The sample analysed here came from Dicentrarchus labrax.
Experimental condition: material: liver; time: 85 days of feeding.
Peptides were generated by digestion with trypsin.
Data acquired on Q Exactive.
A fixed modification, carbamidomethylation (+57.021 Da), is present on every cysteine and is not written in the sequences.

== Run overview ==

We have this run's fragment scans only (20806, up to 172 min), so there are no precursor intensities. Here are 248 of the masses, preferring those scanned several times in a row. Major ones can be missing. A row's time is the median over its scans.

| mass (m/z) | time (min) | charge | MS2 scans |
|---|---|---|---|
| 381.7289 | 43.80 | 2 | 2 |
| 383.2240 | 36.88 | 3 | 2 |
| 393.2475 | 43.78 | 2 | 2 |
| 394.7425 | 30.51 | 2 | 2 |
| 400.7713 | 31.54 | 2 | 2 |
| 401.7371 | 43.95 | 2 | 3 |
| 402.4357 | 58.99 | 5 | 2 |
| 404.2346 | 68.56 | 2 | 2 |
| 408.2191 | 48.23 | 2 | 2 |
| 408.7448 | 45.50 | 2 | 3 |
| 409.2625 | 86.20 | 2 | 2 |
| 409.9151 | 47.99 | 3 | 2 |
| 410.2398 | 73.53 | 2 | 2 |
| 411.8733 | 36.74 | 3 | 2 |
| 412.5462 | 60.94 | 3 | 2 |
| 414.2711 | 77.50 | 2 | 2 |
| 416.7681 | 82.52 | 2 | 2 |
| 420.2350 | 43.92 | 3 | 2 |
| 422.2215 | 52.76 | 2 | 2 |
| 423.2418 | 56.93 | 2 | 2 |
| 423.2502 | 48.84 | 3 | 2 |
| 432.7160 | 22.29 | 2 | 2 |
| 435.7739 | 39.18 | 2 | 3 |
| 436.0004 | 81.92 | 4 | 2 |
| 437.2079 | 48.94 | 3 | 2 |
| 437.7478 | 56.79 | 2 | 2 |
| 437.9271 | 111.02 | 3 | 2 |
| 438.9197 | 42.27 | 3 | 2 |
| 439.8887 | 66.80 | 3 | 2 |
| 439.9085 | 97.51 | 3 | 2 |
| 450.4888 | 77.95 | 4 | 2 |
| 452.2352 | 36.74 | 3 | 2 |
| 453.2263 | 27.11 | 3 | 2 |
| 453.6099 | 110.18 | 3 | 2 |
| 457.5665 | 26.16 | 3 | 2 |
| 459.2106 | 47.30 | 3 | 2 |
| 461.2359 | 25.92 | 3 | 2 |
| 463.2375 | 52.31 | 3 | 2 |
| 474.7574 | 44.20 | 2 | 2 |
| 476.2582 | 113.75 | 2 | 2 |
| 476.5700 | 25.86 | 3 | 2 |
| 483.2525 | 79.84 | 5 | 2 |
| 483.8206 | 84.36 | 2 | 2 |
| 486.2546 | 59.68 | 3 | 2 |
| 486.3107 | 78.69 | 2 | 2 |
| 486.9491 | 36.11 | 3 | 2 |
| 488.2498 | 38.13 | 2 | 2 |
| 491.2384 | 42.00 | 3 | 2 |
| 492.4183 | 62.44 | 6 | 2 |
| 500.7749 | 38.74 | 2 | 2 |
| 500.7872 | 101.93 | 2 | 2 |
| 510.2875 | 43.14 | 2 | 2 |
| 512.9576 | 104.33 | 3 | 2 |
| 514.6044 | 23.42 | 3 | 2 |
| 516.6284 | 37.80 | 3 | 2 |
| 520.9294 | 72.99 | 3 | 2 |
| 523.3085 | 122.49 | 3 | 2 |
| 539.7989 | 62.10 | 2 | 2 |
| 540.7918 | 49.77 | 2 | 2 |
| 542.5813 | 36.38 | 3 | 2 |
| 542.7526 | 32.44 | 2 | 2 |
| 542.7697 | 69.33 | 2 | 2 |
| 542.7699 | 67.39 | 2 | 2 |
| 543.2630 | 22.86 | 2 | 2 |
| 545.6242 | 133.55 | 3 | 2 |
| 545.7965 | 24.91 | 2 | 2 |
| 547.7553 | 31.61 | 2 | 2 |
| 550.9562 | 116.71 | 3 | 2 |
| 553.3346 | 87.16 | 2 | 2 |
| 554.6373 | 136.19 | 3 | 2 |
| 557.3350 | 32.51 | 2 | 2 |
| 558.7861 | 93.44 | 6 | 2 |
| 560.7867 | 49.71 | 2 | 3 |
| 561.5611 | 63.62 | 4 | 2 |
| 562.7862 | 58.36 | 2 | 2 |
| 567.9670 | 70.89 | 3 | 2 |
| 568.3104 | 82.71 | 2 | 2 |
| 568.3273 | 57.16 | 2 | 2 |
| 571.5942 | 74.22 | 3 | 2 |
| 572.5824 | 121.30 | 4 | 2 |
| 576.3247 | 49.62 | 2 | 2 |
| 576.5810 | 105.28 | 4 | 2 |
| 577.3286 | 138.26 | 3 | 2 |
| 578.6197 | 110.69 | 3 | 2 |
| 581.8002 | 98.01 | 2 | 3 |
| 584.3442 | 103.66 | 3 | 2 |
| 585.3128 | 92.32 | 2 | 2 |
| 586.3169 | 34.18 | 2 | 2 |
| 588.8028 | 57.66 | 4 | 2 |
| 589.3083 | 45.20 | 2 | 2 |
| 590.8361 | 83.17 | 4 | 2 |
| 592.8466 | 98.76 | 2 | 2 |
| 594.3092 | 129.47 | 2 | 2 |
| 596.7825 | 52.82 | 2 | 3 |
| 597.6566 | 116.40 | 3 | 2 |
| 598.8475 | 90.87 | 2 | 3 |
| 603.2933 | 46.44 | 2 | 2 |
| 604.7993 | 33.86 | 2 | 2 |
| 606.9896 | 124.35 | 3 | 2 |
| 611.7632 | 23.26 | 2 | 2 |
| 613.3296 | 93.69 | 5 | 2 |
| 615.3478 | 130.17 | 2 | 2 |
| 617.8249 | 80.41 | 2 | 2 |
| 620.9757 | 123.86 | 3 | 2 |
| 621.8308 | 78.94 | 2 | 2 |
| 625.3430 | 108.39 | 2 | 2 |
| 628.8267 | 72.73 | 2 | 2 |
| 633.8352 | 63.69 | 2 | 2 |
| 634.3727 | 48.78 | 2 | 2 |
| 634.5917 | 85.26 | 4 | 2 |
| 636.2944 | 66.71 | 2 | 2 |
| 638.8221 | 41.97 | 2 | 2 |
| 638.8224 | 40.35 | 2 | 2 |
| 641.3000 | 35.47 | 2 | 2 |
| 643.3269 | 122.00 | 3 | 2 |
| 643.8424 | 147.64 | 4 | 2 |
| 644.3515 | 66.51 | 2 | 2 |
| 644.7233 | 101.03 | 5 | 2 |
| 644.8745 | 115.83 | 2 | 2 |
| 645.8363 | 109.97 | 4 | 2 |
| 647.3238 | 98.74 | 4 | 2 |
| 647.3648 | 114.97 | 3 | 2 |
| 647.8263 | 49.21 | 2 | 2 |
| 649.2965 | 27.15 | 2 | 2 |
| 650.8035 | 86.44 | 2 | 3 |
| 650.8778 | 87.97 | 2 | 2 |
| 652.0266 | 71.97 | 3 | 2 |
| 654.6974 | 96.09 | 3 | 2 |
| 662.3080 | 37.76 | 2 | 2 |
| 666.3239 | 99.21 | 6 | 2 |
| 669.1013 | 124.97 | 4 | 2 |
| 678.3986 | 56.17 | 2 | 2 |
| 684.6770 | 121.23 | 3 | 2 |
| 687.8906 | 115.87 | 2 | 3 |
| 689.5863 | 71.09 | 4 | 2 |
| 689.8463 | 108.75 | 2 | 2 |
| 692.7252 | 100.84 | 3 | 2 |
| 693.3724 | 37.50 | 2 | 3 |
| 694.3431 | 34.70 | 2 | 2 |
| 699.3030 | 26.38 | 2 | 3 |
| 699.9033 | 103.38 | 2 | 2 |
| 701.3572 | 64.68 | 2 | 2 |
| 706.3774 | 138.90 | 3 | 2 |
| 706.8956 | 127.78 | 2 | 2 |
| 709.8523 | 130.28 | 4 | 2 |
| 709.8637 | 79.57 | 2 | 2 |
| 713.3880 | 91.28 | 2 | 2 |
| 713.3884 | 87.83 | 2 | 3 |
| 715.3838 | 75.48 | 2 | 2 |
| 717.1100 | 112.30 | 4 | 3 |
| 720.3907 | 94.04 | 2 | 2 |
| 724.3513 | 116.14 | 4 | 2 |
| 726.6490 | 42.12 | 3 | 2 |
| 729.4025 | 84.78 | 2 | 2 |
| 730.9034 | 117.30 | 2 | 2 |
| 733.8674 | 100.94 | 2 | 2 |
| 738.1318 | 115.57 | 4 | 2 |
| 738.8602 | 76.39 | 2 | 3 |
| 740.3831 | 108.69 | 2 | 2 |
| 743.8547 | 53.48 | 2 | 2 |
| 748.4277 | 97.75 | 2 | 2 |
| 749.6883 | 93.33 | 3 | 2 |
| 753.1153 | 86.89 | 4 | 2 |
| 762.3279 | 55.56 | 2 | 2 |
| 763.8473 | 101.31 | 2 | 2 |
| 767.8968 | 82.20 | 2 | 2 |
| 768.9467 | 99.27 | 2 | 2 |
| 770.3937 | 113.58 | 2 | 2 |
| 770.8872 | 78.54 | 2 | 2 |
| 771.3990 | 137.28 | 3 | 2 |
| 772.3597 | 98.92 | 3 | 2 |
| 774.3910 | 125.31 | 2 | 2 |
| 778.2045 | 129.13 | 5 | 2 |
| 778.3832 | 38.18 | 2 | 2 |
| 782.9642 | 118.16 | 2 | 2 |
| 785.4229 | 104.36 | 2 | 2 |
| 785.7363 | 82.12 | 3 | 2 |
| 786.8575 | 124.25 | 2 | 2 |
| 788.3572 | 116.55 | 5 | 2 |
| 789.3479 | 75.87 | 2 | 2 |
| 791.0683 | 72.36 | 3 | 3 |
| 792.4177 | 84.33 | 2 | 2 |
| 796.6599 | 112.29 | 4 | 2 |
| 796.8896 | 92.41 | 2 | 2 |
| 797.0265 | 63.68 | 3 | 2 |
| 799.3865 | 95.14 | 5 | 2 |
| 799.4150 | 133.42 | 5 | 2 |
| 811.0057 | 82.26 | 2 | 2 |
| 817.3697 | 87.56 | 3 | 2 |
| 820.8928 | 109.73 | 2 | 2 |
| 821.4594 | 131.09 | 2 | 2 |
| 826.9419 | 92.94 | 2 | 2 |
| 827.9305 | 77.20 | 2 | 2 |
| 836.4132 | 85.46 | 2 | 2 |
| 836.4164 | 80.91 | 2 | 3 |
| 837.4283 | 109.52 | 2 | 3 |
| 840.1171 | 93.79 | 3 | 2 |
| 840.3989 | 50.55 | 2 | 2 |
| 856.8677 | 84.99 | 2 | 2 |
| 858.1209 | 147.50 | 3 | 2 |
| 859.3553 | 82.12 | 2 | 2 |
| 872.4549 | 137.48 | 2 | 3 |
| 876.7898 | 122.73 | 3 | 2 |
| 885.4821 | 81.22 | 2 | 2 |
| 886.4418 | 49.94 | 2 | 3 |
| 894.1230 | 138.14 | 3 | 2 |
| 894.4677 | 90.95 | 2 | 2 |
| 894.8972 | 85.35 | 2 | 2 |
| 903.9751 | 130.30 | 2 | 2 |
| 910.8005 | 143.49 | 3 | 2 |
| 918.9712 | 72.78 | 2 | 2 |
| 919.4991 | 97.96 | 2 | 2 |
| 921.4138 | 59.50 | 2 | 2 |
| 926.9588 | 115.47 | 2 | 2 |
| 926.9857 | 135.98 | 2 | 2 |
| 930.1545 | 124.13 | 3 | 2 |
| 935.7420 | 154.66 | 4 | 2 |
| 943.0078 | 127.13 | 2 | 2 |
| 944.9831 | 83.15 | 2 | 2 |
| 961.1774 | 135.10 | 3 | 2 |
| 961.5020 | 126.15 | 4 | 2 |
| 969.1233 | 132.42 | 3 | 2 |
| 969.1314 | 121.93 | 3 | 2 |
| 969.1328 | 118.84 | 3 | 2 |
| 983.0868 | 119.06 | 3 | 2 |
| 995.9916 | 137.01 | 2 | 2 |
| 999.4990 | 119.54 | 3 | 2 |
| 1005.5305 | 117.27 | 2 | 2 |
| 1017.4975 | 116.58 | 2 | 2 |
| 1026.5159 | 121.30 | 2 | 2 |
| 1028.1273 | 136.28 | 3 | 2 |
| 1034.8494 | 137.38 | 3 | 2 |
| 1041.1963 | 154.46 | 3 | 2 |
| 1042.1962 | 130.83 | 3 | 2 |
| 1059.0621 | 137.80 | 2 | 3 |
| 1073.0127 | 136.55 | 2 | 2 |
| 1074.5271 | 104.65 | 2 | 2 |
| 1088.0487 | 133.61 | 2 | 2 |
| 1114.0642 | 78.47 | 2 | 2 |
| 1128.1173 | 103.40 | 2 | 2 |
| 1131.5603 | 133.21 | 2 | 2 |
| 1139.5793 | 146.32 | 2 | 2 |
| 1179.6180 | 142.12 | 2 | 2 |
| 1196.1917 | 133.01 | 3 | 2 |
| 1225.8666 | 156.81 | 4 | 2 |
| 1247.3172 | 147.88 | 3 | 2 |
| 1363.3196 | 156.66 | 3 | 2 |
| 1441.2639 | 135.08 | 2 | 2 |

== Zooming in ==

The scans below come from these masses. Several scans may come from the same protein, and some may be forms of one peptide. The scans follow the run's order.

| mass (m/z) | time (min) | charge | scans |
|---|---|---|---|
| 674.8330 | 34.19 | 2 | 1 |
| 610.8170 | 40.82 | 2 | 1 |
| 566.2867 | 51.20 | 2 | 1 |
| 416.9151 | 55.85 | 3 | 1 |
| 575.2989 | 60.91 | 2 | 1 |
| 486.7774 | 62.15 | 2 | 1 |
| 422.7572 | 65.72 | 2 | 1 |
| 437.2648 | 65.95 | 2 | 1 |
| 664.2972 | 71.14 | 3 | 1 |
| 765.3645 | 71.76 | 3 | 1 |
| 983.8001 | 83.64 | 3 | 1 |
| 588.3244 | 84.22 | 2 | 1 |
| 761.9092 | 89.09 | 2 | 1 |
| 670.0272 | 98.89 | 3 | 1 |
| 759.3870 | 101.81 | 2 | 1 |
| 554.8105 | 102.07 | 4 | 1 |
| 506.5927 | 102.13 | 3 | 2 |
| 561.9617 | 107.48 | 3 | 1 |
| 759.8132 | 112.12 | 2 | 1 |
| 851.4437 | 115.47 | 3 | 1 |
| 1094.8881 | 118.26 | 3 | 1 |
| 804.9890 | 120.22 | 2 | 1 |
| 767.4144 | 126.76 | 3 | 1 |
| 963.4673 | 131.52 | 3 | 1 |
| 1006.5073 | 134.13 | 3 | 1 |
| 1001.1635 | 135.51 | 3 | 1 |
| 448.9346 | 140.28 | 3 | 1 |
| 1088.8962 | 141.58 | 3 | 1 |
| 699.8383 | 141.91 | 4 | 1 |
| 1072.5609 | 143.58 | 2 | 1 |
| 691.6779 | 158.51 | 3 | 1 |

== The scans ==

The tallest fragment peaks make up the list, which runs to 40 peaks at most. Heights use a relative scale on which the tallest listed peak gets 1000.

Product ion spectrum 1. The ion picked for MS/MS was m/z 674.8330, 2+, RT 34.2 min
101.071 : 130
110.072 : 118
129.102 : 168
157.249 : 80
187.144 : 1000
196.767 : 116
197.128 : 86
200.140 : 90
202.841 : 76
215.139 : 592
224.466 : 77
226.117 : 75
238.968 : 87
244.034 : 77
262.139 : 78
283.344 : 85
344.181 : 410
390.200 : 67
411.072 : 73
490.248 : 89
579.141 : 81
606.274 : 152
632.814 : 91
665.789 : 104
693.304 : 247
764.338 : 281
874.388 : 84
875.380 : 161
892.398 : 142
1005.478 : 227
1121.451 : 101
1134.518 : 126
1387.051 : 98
Peak assignments: 101.071: imm. Q, 129.102: y1-18, 187.144: a2, 197.128: b2-18, 215.139: b2, 262.139: y2, 344.181: b3, 390.200: y3, 606.274: y5, 693.304: y6, 764.338: y7, 874.388: y8-18, 875.380: y8-17, 892.398: y8, 1005.478: y9, 1134.518: y10
Peptide: TLELQASSEQDK
Confidence: 0.99

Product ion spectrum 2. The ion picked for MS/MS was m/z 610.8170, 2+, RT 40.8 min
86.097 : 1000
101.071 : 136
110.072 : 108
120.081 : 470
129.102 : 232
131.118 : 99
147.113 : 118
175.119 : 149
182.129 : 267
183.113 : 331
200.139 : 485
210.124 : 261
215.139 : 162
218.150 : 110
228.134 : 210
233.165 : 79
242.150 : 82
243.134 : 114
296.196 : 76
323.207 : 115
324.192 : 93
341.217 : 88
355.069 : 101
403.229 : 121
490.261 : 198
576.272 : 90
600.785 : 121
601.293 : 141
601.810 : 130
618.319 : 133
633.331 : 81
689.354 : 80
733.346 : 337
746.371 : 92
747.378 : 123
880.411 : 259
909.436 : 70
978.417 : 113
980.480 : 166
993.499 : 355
Peak assignments: 86.097: imm. L/I, 101.071: a1, 120.081: imm. F, 129.102: y1-18, 147.113: y1, 200.139: a2, 210.124: b2-18, 218.150: y2, 228.134: b2, 323.207: b3-18, 324.192: b3-17, 341.217: b3, 403.229: y4, 490.261: y5, 601.293: y6-17, 601.810: precursor-18(2+), 618.319: y6, 733.346: y7, 880.411: y8, 993.499: y9
Peptide: QVLFDQSGQAK
Confidence: 0.99

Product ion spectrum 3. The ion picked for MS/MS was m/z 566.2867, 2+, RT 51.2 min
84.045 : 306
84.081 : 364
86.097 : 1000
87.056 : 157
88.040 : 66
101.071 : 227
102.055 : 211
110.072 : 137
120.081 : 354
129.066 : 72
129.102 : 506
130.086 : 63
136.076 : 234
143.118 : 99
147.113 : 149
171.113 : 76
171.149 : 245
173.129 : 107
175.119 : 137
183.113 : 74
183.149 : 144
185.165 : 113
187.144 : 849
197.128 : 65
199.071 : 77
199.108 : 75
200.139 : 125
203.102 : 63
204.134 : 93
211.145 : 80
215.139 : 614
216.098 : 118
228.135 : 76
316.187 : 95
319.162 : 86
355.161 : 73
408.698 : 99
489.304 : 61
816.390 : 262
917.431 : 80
Peak assignments: 86.097: imm. L/I, 88.040: imm. D, 171.113: internal TP-28, 175.119: y1, 187.144: a2, 197.128: b2-18, 199.108: internal TP, 215.139: b2, 316.187: b3, 408.698: y8(2+), 816.390: y8, 917.431: y9
Peptide: TLTPGSSPDTR
Confidence: 0.30

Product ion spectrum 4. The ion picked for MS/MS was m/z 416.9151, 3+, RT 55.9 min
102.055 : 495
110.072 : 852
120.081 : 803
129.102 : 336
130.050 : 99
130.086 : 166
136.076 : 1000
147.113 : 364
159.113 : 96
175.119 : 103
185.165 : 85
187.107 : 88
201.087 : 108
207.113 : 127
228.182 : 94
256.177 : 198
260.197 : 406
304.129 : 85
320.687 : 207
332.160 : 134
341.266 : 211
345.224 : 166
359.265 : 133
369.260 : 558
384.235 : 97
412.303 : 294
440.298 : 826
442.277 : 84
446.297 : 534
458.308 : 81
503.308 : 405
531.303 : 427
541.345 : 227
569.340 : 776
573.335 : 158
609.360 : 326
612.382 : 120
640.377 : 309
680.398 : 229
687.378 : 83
Peak assignments: nothing assigned
Peptide: unassigned

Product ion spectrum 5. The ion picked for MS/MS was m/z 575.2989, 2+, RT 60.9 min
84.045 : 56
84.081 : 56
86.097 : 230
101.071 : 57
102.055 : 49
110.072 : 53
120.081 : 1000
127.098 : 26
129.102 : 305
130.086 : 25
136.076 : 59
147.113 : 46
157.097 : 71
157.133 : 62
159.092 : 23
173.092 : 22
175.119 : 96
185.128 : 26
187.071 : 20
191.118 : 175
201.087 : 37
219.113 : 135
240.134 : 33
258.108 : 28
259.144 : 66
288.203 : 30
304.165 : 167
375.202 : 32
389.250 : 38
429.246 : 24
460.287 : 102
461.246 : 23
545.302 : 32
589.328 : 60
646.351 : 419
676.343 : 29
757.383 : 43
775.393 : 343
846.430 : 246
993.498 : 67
Peak assignments: 84.045: imm. E-18, 86.097: imm. L/I, 102.055: imm. E, 120.081: imm. F, 129.102: a2, 157.097: b2, 173.092: internal AT, 175.119: y1, 187.071: internal EG, 191.118: internal FA-28, 201.087: internal AE, 219.113: internal FA, 258.108: internal AEG, 288.203: y2, 304.165: b3, 375.202: b4, 389.250: y3, 460.287: y4, 589.328: y5, 646.351: y6, 757.383: y7-18, 775.393: y7, 846.430: y8, 993.498: y9
Peptide: GVFAEGEATLR
Confidence: 0.99

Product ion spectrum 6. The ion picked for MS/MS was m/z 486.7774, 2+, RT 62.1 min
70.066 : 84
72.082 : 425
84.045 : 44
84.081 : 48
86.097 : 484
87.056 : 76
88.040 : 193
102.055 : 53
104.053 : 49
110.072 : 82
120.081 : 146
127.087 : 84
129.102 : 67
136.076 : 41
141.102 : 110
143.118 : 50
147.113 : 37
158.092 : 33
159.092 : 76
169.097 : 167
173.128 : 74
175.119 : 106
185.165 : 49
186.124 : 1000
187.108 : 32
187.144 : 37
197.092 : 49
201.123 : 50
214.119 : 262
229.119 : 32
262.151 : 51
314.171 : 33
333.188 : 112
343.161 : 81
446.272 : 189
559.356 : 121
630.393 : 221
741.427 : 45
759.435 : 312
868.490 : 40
Peak assignments: 72.082: imm. V, 84.045: imm. E-18, 86.097: imm. L/I, 87.056: a1, 102.055: imm. E, 158.092: y1-17, 175.119: y1, 186.124: a2, 197.092: b2-17, 201.123: internal VE-28, 214.119: b2, 229.119: internal VE, 262.151: y2, 314.171: internal EAL, 333.188: y3, 343.161: b3, 446.272: y4, 559.356: y5, 630.393: y6, 741.427: y7-18, 759.435: y7
Peptide: NVEALLASR
Confidence: 0.99

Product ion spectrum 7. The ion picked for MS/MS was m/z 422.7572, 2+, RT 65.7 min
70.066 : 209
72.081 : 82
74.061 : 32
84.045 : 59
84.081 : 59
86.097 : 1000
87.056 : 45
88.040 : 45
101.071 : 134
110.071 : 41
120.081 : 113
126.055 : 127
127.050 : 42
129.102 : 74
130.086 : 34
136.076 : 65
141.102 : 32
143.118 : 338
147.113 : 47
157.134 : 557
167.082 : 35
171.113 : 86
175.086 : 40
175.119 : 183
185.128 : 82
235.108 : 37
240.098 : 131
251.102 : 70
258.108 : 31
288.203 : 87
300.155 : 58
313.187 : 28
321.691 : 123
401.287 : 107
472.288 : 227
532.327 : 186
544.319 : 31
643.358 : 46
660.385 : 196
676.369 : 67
Peak assignments: 84.045: imm. Q-17, 86.097: imm. L/I, 101.071: imm. Q, 157.134: a2, 175.119: y1, 185.128: b2, 288.203: y2, 313.187: b3, 401.287: y3, 532.327: y4, 643.358: y5-17, 660.385: y5
Peptide: AIQMLLR
Confidence: 0.95

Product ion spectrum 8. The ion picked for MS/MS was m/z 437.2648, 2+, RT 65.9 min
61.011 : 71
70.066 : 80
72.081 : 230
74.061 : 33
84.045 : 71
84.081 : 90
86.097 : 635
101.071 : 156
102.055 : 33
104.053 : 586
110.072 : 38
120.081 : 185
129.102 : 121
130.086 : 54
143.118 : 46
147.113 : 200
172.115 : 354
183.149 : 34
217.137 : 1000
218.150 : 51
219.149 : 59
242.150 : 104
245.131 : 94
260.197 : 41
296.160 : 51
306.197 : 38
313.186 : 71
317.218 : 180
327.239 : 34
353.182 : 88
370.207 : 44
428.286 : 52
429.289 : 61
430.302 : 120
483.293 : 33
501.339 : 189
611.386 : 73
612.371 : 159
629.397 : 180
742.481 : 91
Peak assignments: 84.045: imm. Q-17, 84.081: imm. K-17, 86.097: imm. L/I, 101.071: imm. Q, 104.053: imm. M, 129.102: y1-18, 130.086: y1-17, 147.113: y1, 217.137: a2, 242.150: internal LQ, 245.131: b2, 260.197: y2, 313.186: internal LQA, 317.218: y3, 370.207: internal QALG, 430.302: y4, 501.339: y5, 612.371: y6-17, 629.397: y6, 742.481: y7
Peptide: MLQALGLK
Confidence: 0.99

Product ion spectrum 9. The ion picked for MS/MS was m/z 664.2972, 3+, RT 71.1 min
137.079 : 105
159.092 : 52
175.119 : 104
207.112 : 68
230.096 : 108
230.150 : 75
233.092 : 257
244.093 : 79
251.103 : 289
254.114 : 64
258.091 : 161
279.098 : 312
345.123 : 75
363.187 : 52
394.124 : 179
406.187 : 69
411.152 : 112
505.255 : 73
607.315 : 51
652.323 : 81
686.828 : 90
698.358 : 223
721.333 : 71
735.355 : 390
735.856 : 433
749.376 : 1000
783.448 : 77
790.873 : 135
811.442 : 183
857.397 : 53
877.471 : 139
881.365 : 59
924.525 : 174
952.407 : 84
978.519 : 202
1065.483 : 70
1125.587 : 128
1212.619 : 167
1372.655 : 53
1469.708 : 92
Peak assignments: 175.119: y1, 230.096: internal PC-28, 230.150: internal TK, 244.093: internal DQ, 251.103: a2, 258.091: internal PC, 279.098: b2, 345.123: internal PCS, 394.124: b3, 406.187: y3, 505.255: y4, 652.323: y5, 686.828: y11(2+), 721.333: internal PCSFTK, 735.355: y12(2+), 735.856: y12(2+) 13C, 749.376: y6, 790.873: y13-17(2+), 877.471: y7, 978.519: y8, 1125.587: y9, 1212.619: y10, 1372.655: y11, 1469.708: y12
Peptide: YDDQPCSFTKPFVCAR
Confidence: 0.99
Further peaks fit a co-eluting peptide: RLENANILIANTGMDTDK (3+, m/z 663.67): 363.187: y3, 698.358: b6, 811.442: b7, 881.365: y8, 924.525: b8, 952.407: y9, 1065.483: y10

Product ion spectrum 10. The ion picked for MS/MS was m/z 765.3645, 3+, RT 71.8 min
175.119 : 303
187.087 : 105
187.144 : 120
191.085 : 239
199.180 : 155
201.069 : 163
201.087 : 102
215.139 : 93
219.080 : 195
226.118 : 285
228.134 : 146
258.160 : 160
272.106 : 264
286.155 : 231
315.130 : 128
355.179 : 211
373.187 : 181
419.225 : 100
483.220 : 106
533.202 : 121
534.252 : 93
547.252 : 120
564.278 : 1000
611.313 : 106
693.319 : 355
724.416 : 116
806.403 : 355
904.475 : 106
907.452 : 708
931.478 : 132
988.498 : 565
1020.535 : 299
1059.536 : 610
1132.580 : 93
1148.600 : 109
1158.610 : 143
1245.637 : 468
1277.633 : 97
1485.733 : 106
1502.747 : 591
Peak assignments: 175.119: y1, 187.144: internal LT-28, 191.085: a2, 201.069: b2-18, 201.087: internal AE, 215.139: internal LT, 219.080: b2, 226.118: internal PQ, 272.106: b3-18, 315.130: internal AEN, 483.220: internal PQEQ, 533.202: b5, 547.252: y4-17, 564.278: y4, 693.319: y5, 806.403: y6, 907.452: y7, 1020.535: y8, 1148.600: y9, 1277.633: y10, 1485.733: y12-17, 1502.747: y12
Peptide: MSAENMKPQEQLTLEPYER
Confidence: 0.99

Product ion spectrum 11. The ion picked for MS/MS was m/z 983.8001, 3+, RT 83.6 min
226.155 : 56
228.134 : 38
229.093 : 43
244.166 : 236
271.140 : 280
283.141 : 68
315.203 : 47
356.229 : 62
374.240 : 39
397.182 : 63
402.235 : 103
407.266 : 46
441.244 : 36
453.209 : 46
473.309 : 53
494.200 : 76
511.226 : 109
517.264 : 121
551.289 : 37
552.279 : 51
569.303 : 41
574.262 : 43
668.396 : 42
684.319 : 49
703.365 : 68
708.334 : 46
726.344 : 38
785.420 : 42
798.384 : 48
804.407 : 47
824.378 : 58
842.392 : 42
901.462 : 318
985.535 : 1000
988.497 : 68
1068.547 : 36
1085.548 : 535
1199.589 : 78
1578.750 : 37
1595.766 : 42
Peak assignments: 226.155: y2-18, 228.134: internal NI, 229.093: internal NN, 244.166: y2, 271.140: b3, 283.141: internal PAN, 315.203: y3, 397.182: internal PANN, 402.235: y4, 441.244: b5, 511.226: internal PANNN, 517.264: y5, 551.289: b7-18, 552.279: b7-17, 569.303: b7, 703.365: y7, 798.384: y16(2+), 804.407: y8, 901.462: y9, 988.497: y10, 1085.548: y11, 1199.589: y12, 1578.750: y16-17, 1595.766: y16
Peptide: GVNIGGAGSYVYDTPANNNPSPTSVDSAPK
Confidence: 0.90

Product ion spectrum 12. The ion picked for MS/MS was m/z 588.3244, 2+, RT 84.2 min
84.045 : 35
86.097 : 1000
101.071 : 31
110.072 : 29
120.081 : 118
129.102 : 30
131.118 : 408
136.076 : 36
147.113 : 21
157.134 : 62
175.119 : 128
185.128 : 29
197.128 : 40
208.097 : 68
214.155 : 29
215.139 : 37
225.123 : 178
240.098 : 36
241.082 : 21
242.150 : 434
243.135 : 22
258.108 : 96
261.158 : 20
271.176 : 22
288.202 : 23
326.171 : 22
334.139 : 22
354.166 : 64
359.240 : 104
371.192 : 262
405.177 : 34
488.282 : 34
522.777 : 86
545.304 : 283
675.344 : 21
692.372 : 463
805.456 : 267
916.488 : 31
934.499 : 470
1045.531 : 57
Peak assignments: 84.045: imm. E-18, 86.097: imm. L/I, 101.071: imm. Q, 120.081: imm. F, 157.134: internal AI-28, 175.119: y1, 185.128: internal AI, 214.155: a2, 215.139: internal EI-28, 225.123: b2-17, 240.098: internal QE-18, 242.150: b2, 243.135: internal EI, 258.108: internal QE, 261.158: internal IF, 271.176: y2-17, 288.202: y2, 334.139: internal FGE, 354.166: b3-17, 359.240: y3, 371.192: b3, 405.177: internal FGEA, 488.282: y4, 522.777: y9-18(2+), 545.304: y5, 675.344: y6-17, 692.372: y6, 805.456: y7, 916.488: y8-18, 934.499: y8, 1045.531: y9-17
Peptide: LQEIFGEAIR
Confidence: 0.99

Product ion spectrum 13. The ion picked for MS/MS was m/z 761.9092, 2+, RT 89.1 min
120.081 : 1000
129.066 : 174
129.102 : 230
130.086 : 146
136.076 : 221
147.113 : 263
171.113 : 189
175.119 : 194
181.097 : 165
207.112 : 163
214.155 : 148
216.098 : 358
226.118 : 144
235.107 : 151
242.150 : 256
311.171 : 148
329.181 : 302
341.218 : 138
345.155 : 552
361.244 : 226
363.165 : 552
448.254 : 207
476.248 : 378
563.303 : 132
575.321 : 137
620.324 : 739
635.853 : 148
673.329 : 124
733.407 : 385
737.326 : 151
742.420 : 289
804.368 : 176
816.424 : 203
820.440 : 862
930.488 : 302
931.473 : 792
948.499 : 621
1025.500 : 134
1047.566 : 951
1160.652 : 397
Peak assignments: 120.081: imm. F, 129.102: y1-18, 130.086: y1-17, 147.113: y1, 171.113: internal LG, 207.112: a2, 214.155: internal QL-28, 216.098: internal SQ, 235.107: b2, 242.150: internal QL, 311.171: internal SQL-18, 329.181: internal SQL, 341.218: internal QLV, 345.155: b3-18, 361.244: y3, 363.165: b3, 448.254: a4, 476.248: b4, 563.303: y5, 575.321: b5, 620.324: y6, 635.853: y12-18(2+), 733.407: y7, 820.440: y8, 930.488: y9-18, 931.473: y9-17, 948.499: y9, 1160.652: y11
Peptide: FSQLVQSLGSDTLK
Confidence: 0.99

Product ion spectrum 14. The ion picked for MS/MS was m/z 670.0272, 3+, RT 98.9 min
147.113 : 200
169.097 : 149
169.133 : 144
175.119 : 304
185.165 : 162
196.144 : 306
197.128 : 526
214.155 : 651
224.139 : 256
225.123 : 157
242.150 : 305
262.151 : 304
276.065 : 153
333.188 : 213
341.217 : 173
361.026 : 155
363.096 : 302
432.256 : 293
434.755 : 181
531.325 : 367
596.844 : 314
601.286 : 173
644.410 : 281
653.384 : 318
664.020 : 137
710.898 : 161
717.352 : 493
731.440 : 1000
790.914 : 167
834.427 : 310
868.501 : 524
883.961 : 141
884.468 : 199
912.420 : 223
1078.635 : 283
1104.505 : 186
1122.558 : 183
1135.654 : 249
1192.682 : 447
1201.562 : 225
Peak assignments: 175.119: y1, 214.155: a2, 224.139: b2-18, 225.123: b2-17, 242.150: b2, 276.065: internal CD, 333.188: y3, 341.217: b3, 363.096: internal SCD, 432.256: y4, 434.755: y8(2+), 531.325: y5, 596.844: y12(2+), 644.410: y6, 653.384: y13(2+), 664.020: precursor-18(3+), 710.898: y14(2+), 731.440: y7, 790.914: y15(2+), 834.427: y16(2+), 868.501: y8, 883.961: y17(2+), 884.468: y17(2+) 13C, 912.420: b9-18, 1078.635: y10, 1122.558: b11-18, 1135.654: y11, 1192.682: y12
Peptide: QLVSCDLGGPLHSLVVTGR
Confidence: 0.99

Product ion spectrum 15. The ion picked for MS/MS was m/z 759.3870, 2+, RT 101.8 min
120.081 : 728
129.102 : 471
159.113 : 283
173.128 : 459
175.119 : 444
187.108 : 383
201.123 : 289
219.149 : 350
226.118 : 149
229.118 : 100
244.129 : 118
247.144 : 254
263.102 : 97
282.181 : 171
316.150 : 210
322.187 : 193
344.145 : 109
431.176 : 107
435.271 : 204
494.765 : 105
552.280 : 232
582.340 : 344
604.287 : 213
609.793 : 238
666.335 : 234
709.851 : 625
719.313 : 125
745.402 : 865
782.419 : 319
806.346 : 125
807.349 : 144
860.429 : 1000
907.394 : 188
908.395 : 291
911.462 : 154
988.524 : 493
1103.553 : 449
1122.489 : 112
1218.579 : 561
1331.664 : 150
Peak assignments: 120.081: imm. F, 159.113: a2, 173.128: internal SL-28, 175.119: y1, 187.108: b2, 201.123: internal SL, 229.118: internal LD, 244.129: internal DK, 282.181: b3-18, 316.150: internal SLD, 322.187: y2, 344.145: internal LDD, 431.176: internal SLDD, 435.271: y3, 494.765: y7(2+), 552.280: y8(2+), 582.340: y4, 609.793: y9(2+), 666.335: y10(2+), 709.851: y11(2+), 745.402: y5, 860.429: y6, 988.524: y7, 1103.553: y8, 1218.579: y9, 1331.664: y10
Peptide: VSLDDKDYFLFR
Confidence: 0.99

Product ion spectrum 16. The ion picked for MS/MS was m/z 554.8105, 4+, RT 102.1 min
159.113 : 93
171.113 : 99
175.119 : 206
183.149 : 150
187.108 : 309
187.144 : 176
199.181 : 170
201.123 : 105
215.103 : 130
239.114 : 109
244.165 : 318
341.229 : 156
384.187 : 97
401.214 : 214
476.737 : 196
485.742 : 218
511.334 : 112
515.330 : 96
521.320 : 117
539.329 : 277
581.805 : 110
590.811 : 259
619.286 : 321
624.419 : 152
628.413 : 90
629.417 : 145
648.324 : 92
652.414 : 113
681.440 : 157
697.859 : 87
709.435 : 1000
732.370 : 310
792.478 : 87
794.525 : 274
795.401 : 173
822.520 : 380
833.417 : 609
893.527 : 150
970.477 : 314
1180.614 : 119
Peak assignments: 171.113: internal LG, 175.119: y1, 187.108: internal VD-28, 201.123: internal LS, 215.103: internal VD, 239.114: internal HT, 341.229: b3, 384.187: y3-17, 401.214: y3, 476.737: y8-18(2+), 485.742: y8(2+), 511.334: a5, 521.320: b5-18, 539.329: b5, 581.805: y10-18(2+), 590.811: y10(2+), 619.286: y5, 624.419: a6, 648.324: y11(2+), 652.414: b6, 681.440: a7, 697.859: y12(2+), 709.435: b7, 732.370: y6, 794.525: a8, 822.520: b8, 833.417: y7, 970.477: y8, 1180.614: y10
Peptide: ALRPTLGIVDPLHTLSMPER
Confidence: 0.99

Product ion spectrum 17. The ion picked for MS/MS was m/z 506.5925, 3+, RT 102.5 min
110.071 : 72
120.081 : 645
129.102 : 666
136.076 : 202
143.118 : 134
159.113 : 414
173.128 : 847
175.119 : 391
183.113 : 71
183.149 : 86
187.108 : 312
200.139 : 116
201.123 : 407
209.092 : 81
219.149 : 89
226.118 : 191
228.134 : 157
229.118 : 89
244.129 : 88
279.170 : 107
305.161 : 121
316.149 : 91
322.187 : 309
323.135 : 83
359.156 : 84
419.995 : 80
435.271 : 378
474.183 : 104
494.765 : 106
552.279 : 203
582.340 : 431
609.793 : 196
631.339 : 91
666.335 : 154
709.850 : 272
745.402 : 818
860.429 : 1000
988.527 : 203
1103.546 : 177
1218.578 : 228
Same neutral mass as scan 15, in a different charge state. The peaks in common include that scan's y7, y7(2+), y8, y8(2+), y9, y9(2+), y10(2+) and y11(2+).
Peak assignments: 120.081: imm. F, 136.076: imm. Y, 159.113: a2, 173.128: internal SL-28, 175.119: y1, 183.113: internal SL-18, 187.108: b2, 201.123: internal SL, 229.118: internal LD, 244.129: internal DK, 305.161: y2-17, 316.149: internal SLD, 322.187: y2, 359.156: internal DDK, 435.271: y3, 474.183: internal DDKD, 494.765: y7(2+), 552.279: y8(2+), 582.340: y4, 609.793: y9(2+), 666.335: y10(2+), 709.850: y11(2+), 745.402: y5, 860.429: y6, 988.527: y7, 1103.546: y8, 1218.578: y9
Peptide: VSLDDKDYFLFR
Confidence: 0.99

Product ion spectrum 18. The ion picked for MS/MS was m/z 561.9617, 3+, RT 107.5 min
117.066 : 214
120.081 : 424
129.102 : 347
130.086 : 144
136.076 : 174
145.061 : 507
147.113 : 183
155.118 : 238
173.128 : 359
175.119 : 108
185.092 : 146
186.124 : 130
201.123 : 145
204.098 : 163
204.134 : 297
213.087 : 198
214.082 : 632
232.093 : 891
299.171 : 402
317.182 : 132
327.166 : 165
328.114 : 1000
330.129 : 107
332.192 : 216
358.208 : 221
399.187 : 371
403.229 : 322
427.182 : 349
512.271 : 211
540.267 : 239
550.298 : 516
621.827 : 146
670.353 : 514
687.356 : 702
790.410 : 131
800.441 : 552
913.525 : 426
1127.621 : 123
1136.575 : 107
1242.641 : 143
Peak assignments: nothing assigned
Peptide: no reliable match

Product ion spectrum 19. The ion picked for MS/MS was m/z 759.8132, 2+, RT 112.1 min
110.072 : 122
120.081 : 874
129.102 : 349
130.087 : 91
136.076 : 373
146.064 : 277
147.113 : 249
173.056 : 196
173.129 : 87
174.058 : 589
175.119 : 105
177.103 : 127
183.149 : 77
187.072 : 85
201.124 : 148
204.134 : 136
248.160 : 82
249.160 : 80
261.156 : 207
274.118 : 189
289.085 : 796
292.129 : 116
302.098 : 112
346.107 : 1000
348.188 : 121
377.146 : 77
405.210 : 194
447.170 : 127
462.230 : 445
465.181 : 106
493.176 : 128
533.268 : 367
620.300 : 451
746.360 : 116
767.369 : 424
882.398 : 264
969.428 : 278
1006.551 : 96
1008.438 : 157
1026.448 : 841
Peak assignments: 120.081: imm. F, 129.102: y1-18, 130.087: y1-17, 146.064: a1, 147.113: y1, 173.056: internal DG, 174.058: b1, 204.134: y2, 261.156: y3, 274.118: internal FGS-18, 289.085: b2, 292.129: internal FGS, 346.107: b3, 348.188: y4, 377.146: internal DGFG, 405.210: y5, 462.230: y6, 465.181: a4, 493.176: b4, 533.268: y7, 620.300: y8, 767.369: y9, 882.398: y10, 969.428: y11, 1008.438: y12-18, 1026.448: y12
Peptide: [Acetyl]-MDGFGSDFSAGGSGGK
Confidence: 0.99

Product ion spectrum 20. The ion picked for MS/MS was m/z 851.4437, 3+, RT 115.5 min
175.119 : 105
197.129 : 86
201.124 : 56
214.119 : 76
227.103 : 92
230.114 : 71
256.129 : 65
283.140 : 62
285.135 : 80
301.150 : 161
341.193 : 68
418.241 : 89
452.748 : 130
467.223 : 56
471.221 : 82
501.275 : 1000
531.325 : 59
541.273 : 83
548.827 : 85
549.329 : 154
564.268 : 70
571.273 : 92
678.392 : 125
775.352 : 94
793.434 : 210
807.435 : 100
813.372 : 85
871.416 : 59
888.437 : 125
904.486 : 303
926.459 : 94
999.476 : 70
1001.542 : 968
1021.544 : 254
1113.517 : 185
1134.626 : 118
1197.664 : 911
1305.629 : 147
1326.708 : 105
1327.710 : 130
Peak assignments: 175.119: y1, 197.129: internal PV, 201.124: internal SL, 214.119: b3, 227.103: internal EP, 230.114: internal AAS, 256.129: internal ASP, 283.140: b4-18, 301.150: b4, 418.241: y4, 452.748: y8(2+), 467.223: b6-18, 471.221: internal LDQN, 501.275: y9(2+), 531.325: y5, 571.273: internal PSASLD, 678.392: y6, 807.435: y7, 871.416: b10, 904.486: y8, 999.476: b11, 1001.542: y9, 1113.517: b12, 1197.664: y11, 1326.708: y12, 1327.710: y12 13C
Peptide: AAASPSASLDQNIEPVPPEFIGSVR
Confidence: 0.90

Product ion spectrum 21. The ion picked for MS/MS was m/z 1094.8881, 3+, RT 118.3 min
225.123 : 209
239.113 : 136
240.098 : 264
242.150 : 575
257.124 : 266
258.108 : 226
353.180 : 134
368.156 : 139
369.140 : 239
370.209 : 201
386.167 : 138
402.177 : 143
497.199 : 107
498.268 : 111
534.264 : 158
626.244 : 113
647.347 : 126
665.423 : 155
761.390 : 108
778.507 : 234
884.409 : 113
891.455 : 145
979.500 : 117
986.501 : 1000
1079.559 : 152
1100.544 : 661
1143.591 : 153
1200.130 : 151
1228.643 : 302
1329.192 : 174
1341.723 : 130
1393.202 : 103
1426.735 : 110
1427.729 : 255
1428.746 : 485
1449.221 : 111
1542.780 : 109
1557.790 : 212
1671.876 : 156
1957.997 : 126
Peak assignments: 225.123: b2-17, 240.098: internal QE-18, 242.150: b2, 257.124: internal QQ, 258.108: internal QE, 353.180: b3-17, 368.156: internal QQE-18, 370.209: b3, 386.167: internal QQE, 498.268: b4, 534.264: y5, 647.347: y6, 761.390: y7, 884.409: b7, 891.455: y16-18(2+), 979.500: y18(2+), 986.501: y9, 1079.559: y20(2+), 1100.544: y10, 1143.591: y21(2+), 1200.130: y22(2+), 1228.643: y11, 1341.723: y12, 1393.202: y25(2+), 1428.746: y13, 1557.790: y14, 1957.997: y18
Peptide: LQQQEQEIQSLSAEIESLKNPQNLNSSAR
Confidence: 0.99

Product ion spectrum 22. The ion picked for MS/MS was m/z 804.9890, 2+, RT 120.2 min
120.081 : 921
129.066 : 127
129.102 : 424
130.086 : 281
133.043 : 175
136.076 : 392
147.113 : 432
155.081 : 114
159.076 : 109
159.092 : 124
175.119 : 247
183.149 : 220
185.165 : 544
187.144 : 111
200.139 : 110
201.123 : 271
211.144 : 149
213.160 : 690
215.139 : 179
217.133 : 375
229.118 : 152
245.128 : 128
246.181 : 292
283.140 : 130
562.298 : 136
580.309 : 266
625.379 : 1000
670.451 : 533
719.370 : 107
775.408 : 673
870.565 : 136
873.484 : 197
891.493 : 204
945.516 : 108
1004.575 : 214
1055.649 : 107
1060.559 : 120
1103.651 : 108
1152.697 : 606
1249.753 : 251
Peak assignments: 120.081: imm. F, 129.102: y1-18, 130.086: y1-17, 147.113: y1, 155.081: internal PG, 183.149: internal IP-28, 185.165: a2, 187.144: internal LT-28, 201.123: internal SI, 211.144: internal IP, 213.160: b2, 215.139: internal LT, 217.133: internal FP-28, 245.128: internal FP, 246.181: y2, 283.140: internal PGQ, 580.309: internal PPGQSI, 625.379: y12(2+), 670.451: y6, 870.565: y8, 1055.649: y10, 1152.697: y11, 1249.753: y12
Peptide: IVFPPGQSIPLTIVK
Confidence: 0.99

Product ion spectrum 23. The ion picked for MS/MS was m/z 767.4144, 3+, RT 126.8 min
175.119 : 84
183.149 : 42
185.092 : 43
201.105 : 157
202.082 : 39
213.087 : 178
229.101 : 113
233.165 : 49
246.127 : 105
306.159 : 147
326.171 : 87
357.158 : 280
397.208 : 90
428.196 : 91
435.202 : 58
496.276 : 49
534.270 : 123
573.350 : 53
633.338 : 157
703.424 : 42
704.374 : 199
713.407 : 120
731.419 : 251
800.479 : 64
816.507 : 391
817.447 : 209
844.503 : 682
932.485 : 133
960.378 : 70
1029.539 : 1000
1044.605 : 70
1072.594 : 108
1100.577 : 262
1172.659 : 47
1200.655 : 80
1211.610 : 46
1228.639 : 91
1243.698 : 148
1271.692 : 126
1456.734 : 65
Peak assignments: 175.119: y1, 185.092: internal PD-28, 201.105: internal PM-28, 213.087: internal PD, 229.101: internal PM, 306.159: y2, 326.171: internal PDL, 357.158: internal PMQ, 397.208: internal APDL, 428.196: internal PMQA, 435.202: y3, 496.276: internal PDLAV, 534.270: y4, 573.350: b5, 633.338: y5, 703.424: a7, 704.374: y6, 713.407: b7-18, 731.419: b7, 816.507: a8, 844.503: b8, 932.485: y8, 1029.539: y9, 1044.605: a10, 1072.594: b10, 1100.577: y10, 1172.659: a11, 1200.655: b11, 1211.610: y11-17, 1228.639: y11, 1243.698: a12, 1271.692: b12, 1456.734: y13
Peptide: RFVGLGTLPMQAPDLAVVEMR
Confidence: 0.99

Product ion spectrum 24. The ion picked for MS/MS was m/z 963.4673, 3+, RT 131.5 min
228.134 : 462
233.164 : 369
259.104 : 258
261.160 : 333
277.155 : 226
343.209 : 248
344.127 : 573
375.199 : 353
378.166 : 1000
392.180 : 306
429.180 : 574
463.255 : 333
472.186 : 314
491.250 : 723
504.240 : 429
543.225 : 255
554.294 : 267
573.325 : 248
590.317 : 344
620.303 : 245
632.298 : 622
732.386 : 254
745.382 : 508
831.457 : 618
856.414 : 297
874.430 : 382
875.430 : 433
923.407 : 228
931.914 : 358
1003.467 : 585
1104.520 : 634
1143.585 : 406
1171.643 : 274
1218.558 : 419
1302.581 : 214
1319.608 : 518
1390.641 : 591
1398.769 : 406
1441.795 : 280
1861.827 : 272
Peak assignments: 228.134: internal VQ, 277.155: internal YI, 344.127: internal PMD, 375.199: y3, 378.166: b3, 392.180: internal DYI, 463.255: a4, 472.186: internal PMDQ, 491.250: b4, 504.240: y4, 543.225: internal PMDQA, 590.317: b5, 632.298: y5, 745.382: y6, 831.457: b7, 856.414: y7-18, 874.430: y7, 1003.467: y8, 1104.520: y9, 1218.558: y10, 1302.581: y11-17, 1319.608: y11, 1390.641: y12, 1861.827: y16
Peptide: VDYIVQLPVPMDQATNTEELQEAER
Confidence: 0.99

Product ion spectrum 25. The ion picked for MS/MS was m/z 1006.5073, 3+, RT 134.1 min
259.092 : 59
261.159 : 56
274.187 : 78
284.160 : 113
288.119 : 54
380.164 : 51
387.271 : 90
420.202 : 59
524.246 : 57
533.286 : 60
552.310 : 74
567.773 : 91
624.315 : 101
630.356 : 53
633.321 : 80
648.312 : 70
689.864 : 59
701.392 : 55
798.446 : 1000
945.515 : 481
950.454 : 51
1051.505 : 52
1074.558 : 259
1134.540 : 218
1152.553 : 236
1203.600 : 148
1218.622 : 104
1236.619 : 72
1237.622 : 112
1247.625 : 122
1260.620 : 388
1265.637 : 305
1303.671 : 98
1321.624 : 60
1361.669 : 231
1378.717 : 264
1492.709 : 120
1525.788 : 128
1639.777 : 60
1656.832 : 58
Peak assignments: 259.092: internal EE, 261.159: internal IF, 274.187: y2, 288.119: internal ADT, 380.164: internal FMT, 387.271: y3, 552.310: b5, 567.773: b11-18(2+), 624.315: b12-18(2+), 630.356: y5, 633.321: b12(2+), 689.864: b13(2+), 701.392: y6, 798.446: y7, 945.515: y8, 950.454: b9, 1051.505: b10, 1074.558: y9, 1134.540: b11-18, 1152.553: b11, 1203.600: y10, 1247.625: b12-18, 1260.620: y11, 1265.637: b12, 1361.669: y12, 1378.717: b13, 1492.709: y13, 1525.788: b14, 1639.777: y14, 1656.832: b15
Peptide: LLTSHPDADTTIIFMTGEEFPANEIVR
Confidence: 0.99

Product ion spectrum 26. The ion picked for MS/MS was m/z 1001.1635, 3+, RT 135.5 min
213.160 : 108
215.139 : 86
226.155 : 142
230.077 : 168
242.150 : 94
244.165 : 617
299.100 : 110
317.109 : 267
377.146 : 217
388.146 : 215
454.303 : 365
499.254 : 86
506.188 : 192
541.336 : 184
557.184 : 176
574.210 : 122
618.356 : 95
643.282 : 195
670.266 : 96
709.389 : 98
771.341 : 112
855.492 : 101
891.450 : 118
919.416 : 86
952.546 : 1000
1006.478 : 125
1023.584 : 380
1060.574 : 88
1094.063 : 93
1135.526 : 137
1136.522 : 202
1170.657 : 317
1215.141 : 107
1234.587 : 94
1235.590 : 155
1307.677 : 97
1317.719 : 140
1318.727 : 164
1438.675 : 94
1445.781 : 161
Peak assignments: 226.155: y2-18, 242.150: internal LQ, 244.165: y2, 299.100: b3-18, 317.109: b3, 388.146: b4, 454.303: y4, 499.254: internal PSNLS, 541.336: y5, 557.184: b6-17, 574.210: b6, 670.266: b7-17, 855.492: y8, 952.546: y9, 1023.584: y10, 1094.063: y20(2+), 1170.657: y11, 1307.677: y24(2+), 1317.719: y12, 1318.727: y12 13C, 1445.781: y13
Peptide: DSNAGELQVSDGHFVQFFAPSNLSPLPK
Confidence: 0.90

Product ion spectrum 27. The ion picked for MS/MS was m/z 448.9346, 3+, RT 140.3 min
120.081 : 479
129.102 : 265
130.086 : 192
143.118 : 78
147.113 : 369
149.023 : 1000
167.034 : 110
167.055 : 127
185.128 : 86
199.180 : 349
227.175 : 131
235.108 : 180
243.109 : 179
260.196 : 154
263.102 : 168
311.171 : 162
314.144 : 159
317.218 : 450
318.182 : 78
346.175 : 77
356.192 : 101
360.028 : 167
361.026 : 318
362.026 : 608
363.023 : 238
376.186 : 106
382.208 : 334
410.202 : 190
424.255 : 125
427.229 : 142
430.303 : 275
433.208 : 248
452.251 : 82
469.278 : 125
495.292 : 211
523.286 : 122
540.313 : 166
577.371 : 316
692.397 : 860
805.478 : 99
Peak assignments: 120.081: imm. F, 129.102: y1-18, 130.086: y1-17, 147.113: y1, 185.128: internal LA, 199.180: a2, 227.175: b2, 235.108: internal DF-28, 243.109: internal AGN, 260.196: y2, 263.102: internal DF, 314.144: internal AGNA, 317.218: y3, 318.182: internal FLG, 356.192: internal LAGN, 376.186: internal LDF, 430.303: y4, 433.208: internal DFLG, 452.251: b5-17, 469.278: b5, 523.286: b6-17, 540.313: b6, 577.371: y5, 692.397: y6, 805.478: y7
Peptide: LLAGNALDFLGLK
Confidence: 0.99

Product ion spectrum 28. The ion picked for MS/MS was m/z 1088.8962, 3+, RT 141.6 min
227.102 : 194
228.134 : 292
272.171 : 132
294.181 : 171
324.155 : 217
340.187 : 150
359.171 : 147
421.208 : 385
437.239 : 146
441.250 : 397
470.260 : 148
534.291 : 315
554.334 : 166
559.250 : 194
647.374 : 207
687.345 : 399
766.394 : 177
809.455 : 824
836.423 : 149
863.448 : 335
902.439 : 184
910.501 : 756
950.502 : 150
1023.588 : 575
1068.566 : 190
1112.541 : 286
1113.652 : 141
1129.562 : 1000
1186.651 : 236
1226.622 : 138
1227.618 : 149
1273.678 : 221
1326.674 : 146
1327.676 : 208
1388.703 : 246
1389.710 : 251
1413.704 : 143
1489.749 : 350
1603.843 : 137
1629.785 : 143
Peak assignments: 227.102: internal EP, 228.134: b2, 294.181: y2, 324.155: internal EPP, 340.187: internal PEL, 359.171: internal PFN, 421.208: internal EPPP, 437.239: internal PPEL, 441.250: y3, 534.291: internal PPPEL, 554.334: y4, 559.250: internal PFNAE, 647.374: internal PPPELL, 809.455: y7, 910.501: y8, 1023.588: y9, 1068.566: y19(2+), 1112.541: b10-17, 1129.562: b10, 1186.651: y10, 1226.622: b11, 1227.618: b11 13C, 1273.678: y11, 1388.703: y12, 1389.710: y12 13C, 1489.749: y13
Peptide: INSQKPFNAEPPPELLTDSYITPSAIFFK
Confidence: 0.90

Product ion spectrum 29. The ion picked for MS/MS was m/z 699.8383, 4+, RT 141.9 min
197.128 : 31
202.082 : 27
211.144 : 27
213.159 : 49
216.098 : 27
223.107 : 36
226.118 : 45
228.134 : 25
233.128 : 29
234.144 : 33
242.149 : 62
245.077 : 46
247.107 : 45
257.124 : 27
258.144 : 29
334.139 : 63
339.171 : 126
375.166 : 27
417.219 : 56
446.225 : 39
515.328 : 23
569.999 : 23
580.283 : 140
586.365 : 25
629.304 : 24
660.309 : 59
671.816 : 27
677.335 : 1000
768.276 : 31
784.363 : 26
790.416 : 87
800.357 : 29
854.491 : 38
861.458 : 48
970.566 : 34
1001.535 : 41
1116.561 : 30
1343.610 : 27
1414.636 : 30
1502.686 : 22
Peak assignments: 202.082: internal NS, 211.144: internal LP, 213.159: internal VL, 242.149: b3, 257.124: internal AAN, 339.171: y5(2+), 375.166: internal PYN, 417.219: y3, 580.283: y4, 629.304: b7-18, 660.309: y5-17, 671.816: b13(2+), 677.335: y5, 784.363: b15-17(2+), 790.416: y6, 861.458: y7
Peptide: VAANSGFDVLCHALESYTALPYNQR
Confidence: 0.90

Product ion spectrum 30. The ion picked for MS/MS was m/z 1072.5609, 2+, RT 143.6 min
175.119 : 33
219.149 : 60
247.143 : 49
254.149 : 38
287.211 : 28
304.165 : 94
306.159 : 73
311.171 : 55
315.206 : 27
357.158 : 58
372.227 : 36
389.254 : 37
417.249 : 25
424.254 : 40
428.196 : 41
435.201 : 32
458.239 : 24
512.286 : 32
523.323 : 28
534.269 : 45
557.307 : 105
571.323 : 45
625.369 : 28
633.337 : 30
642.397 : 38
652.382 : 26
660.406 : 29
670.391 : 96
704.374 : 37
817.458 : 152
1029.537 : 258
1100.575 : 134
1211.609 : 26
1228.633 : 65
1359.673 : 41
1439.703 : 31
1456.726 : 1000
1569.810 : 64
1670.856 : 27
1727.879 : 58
Compared with scan 23, this peptide measures about 156.11 Da lighter. Recurring here: scan 23's y3, y4, y5, y6, y9, y10, y11 and y13.
Peak assignments: 175.119: y1, 219.149: a2, 247.143: b2, 304.165: b3, 306.159: y2, 357.158: internal PMQ, 389.254: a4, 417.249: b4, 428.196: internal PMQA, 435.201: y3, 534.269: y4, 557.307: b6-18, 633.337: y5, 670.391: b7-18, 704.374: y6, 817.458: y7, 1029.537: y9, 1100.575: y10, 1211.609: y11-17, 1228.633: y11, 1359.673: y12, 1439.703: y13-17, 1456.726: y13, 1569.810: y14, 1670.856: y15, 1727.879: y16
Peptide: FVGLGTLPMQAPDLAVVEMR
Confidence: 0.99

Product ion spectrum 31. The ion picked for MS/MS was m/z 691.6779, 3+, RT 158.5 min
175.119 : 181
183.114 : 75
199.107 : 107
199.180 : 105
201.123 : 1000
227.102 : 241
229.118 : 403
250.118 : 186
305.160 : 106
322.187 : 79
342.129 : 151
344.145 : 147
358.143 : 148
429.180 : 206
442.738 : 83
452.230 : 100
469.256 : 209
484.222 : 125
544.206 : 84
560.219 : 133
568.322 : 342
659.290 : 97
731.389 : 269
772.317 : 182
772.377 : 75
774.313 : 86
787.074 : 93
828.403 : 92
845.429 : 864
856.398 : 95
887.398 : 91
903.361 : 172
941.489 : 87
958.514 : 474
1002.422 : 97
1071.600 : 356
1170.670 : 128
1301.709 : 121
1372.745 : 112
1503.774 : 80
Peak assignments: nothing assigned
Peptide: not identified

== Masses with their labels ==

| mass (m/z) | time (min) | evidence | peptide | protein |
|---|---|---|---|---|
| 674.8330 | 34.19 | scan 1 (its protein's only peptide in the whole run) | TLELQASSEQDK | fgd4a (rests on one peptide) |
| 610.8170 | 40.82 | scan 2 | QVLFDQSGQAK | mvp |
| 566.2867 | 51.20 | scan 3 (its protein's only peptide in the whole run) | TLTPGSSPDTR (only a guess) | Pleckstrin homology domain-containing family G member 4B (A0A8C4F940), if the peptide is right (rests on one peptide) |
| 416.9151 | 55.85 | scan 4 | unknown | - |
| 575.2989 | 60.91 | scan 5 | GVFAEGEATLR | Glutamine--tRNA ligase (A0A8C4GPJ8) |
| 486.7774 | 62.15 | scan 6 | NVEALLASR | mvp |
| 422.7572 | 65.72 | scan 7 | AIQMLLR | itih2 |
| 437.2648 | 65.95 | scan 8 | MLQALGLK | mvp |
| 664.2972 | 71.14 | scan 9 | YDDQPCSFTKPFVCAR | CLB |
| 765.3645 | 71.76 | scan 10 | MSAENMKPQEQLTLEPYER | rRNA 2'-O-methyltransferase fibrillarin (A0A8P4K576) |
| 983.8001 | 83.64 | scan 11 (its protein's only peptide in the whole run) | GVNIGGAGSYVYDTPANNNPSPTSVDSAPK | Cysteine-rich protein 2 (A0A8C4F349) (rests on one peptide) |
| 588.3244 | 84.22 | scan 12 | LQEIFGEAIR | rars1 |
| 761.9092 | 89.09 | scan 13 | FSQLVQSLGSDTLK | mvp |
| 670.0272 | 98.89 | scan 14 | QLVSCDLGGPLHSLVVTGR | dph5 |
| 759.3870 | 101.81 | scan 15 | VSLDDKDYFLFR | 10 kDa heat shock protein, mitochondrial (A0A8K2A5H0) |
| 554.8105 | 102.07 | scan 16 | ALRPTLGIVDPLHTLSMPER | adhfe1 |
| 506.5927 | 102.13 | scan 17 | VSLDDKDYFLFR | 10 kDa heat shock protein, mitochondrial (A0A8K2A5H0) |
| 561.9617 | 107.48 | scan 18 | unknown | - |
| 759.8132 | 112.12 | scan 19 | [Acetyl]-MDGFGSDFSAGGSGGK | timm13 |
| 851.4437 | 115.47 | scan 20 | AAASPSASLDQNIEPVPPEFIGSVR | UDP-N-acetylglucosamine pyrophosphorylase 1, like 1 (A0A8C4DXC2) |
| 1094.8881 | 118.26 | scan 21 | LQQQEQEIQSLSAEIESLKNPQNLNSSAR | rars1 |
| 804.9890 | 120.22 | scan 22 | IVFPPGQSIPLTIVK | rars1 |
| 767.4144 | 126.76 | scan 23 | RFVGLGTLPMQAPDLAVVEMR | acmsd |
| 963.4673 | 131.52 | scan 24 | VDYIVQLPVPMDQATNTEELQEAER | a variant or close relative of Ubiquitin carboxyl-terminal hydrolase (A0A8C4E3Q0) |
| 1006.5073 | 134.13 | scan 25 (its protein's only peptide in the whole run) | LLTSHPDADTTIIFMTGEEFPANEIVR | Translocon-associated protein subunit alpha (A0A8P4GLF3) (rests on one peptide) |
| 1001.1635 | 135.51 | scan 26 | DSNAGELQVSDGHFVQFFAPSNLSPLPK | itih2 |
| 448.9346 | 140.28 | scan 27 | LLAGNALDFLGLK | acmsd |
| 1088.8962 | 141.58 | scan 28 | INSQKPFNAEPPPELLTDSYITPSAIFFK | suox |
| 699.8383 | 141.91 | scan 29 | VAANSGFDVLCHALESYTALPYNQR | adhfe1 |
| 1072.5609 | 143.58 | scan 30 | FVGLGTLPMQAPDLAVVEMR | acmsd |
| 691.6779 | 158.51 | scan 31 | unknown | - |

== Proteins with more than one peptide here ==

- Scans 2, 6, 8 and 13: 4 peptides of Major vault protein (mvp, A0A8C4DMN4). These scans cover residues 85-95, 457-465, 817-830 and 843-850 of its 883 residues.
- Scans 7 and 26: 2 peptides of Inter-alpha-trypsin inhibitor heavy chain 2 (itih2, A0A8C4NZU9). These scans cover residues 289-316 and 402-408 of its 960 residues.
- Scans 12, 21 and 22: 3 peptides of Arginine--tRNA ligase, cytoplasmic (rars1, A0A8C4GW49). These scans cover residues 42-70, 110-119 and 393-407 of its 690 residues.
- Scans 16 and 29: 2 peptides of Hydroxyacid-oxoacid transhydrogenase, mitochondrial (adhfe1, A0A8P4GFW0). These scans cover residues 214-258 of its 466 residues.
- Scans 23, 27 and 30: 3 peptides of 2-amino-3-carboxymuconate-6-semialdehyde decarboxylase (acmsd, A0A8C4F9M6). These scans cover residues 110-130 and 319-331 of its 336 residues.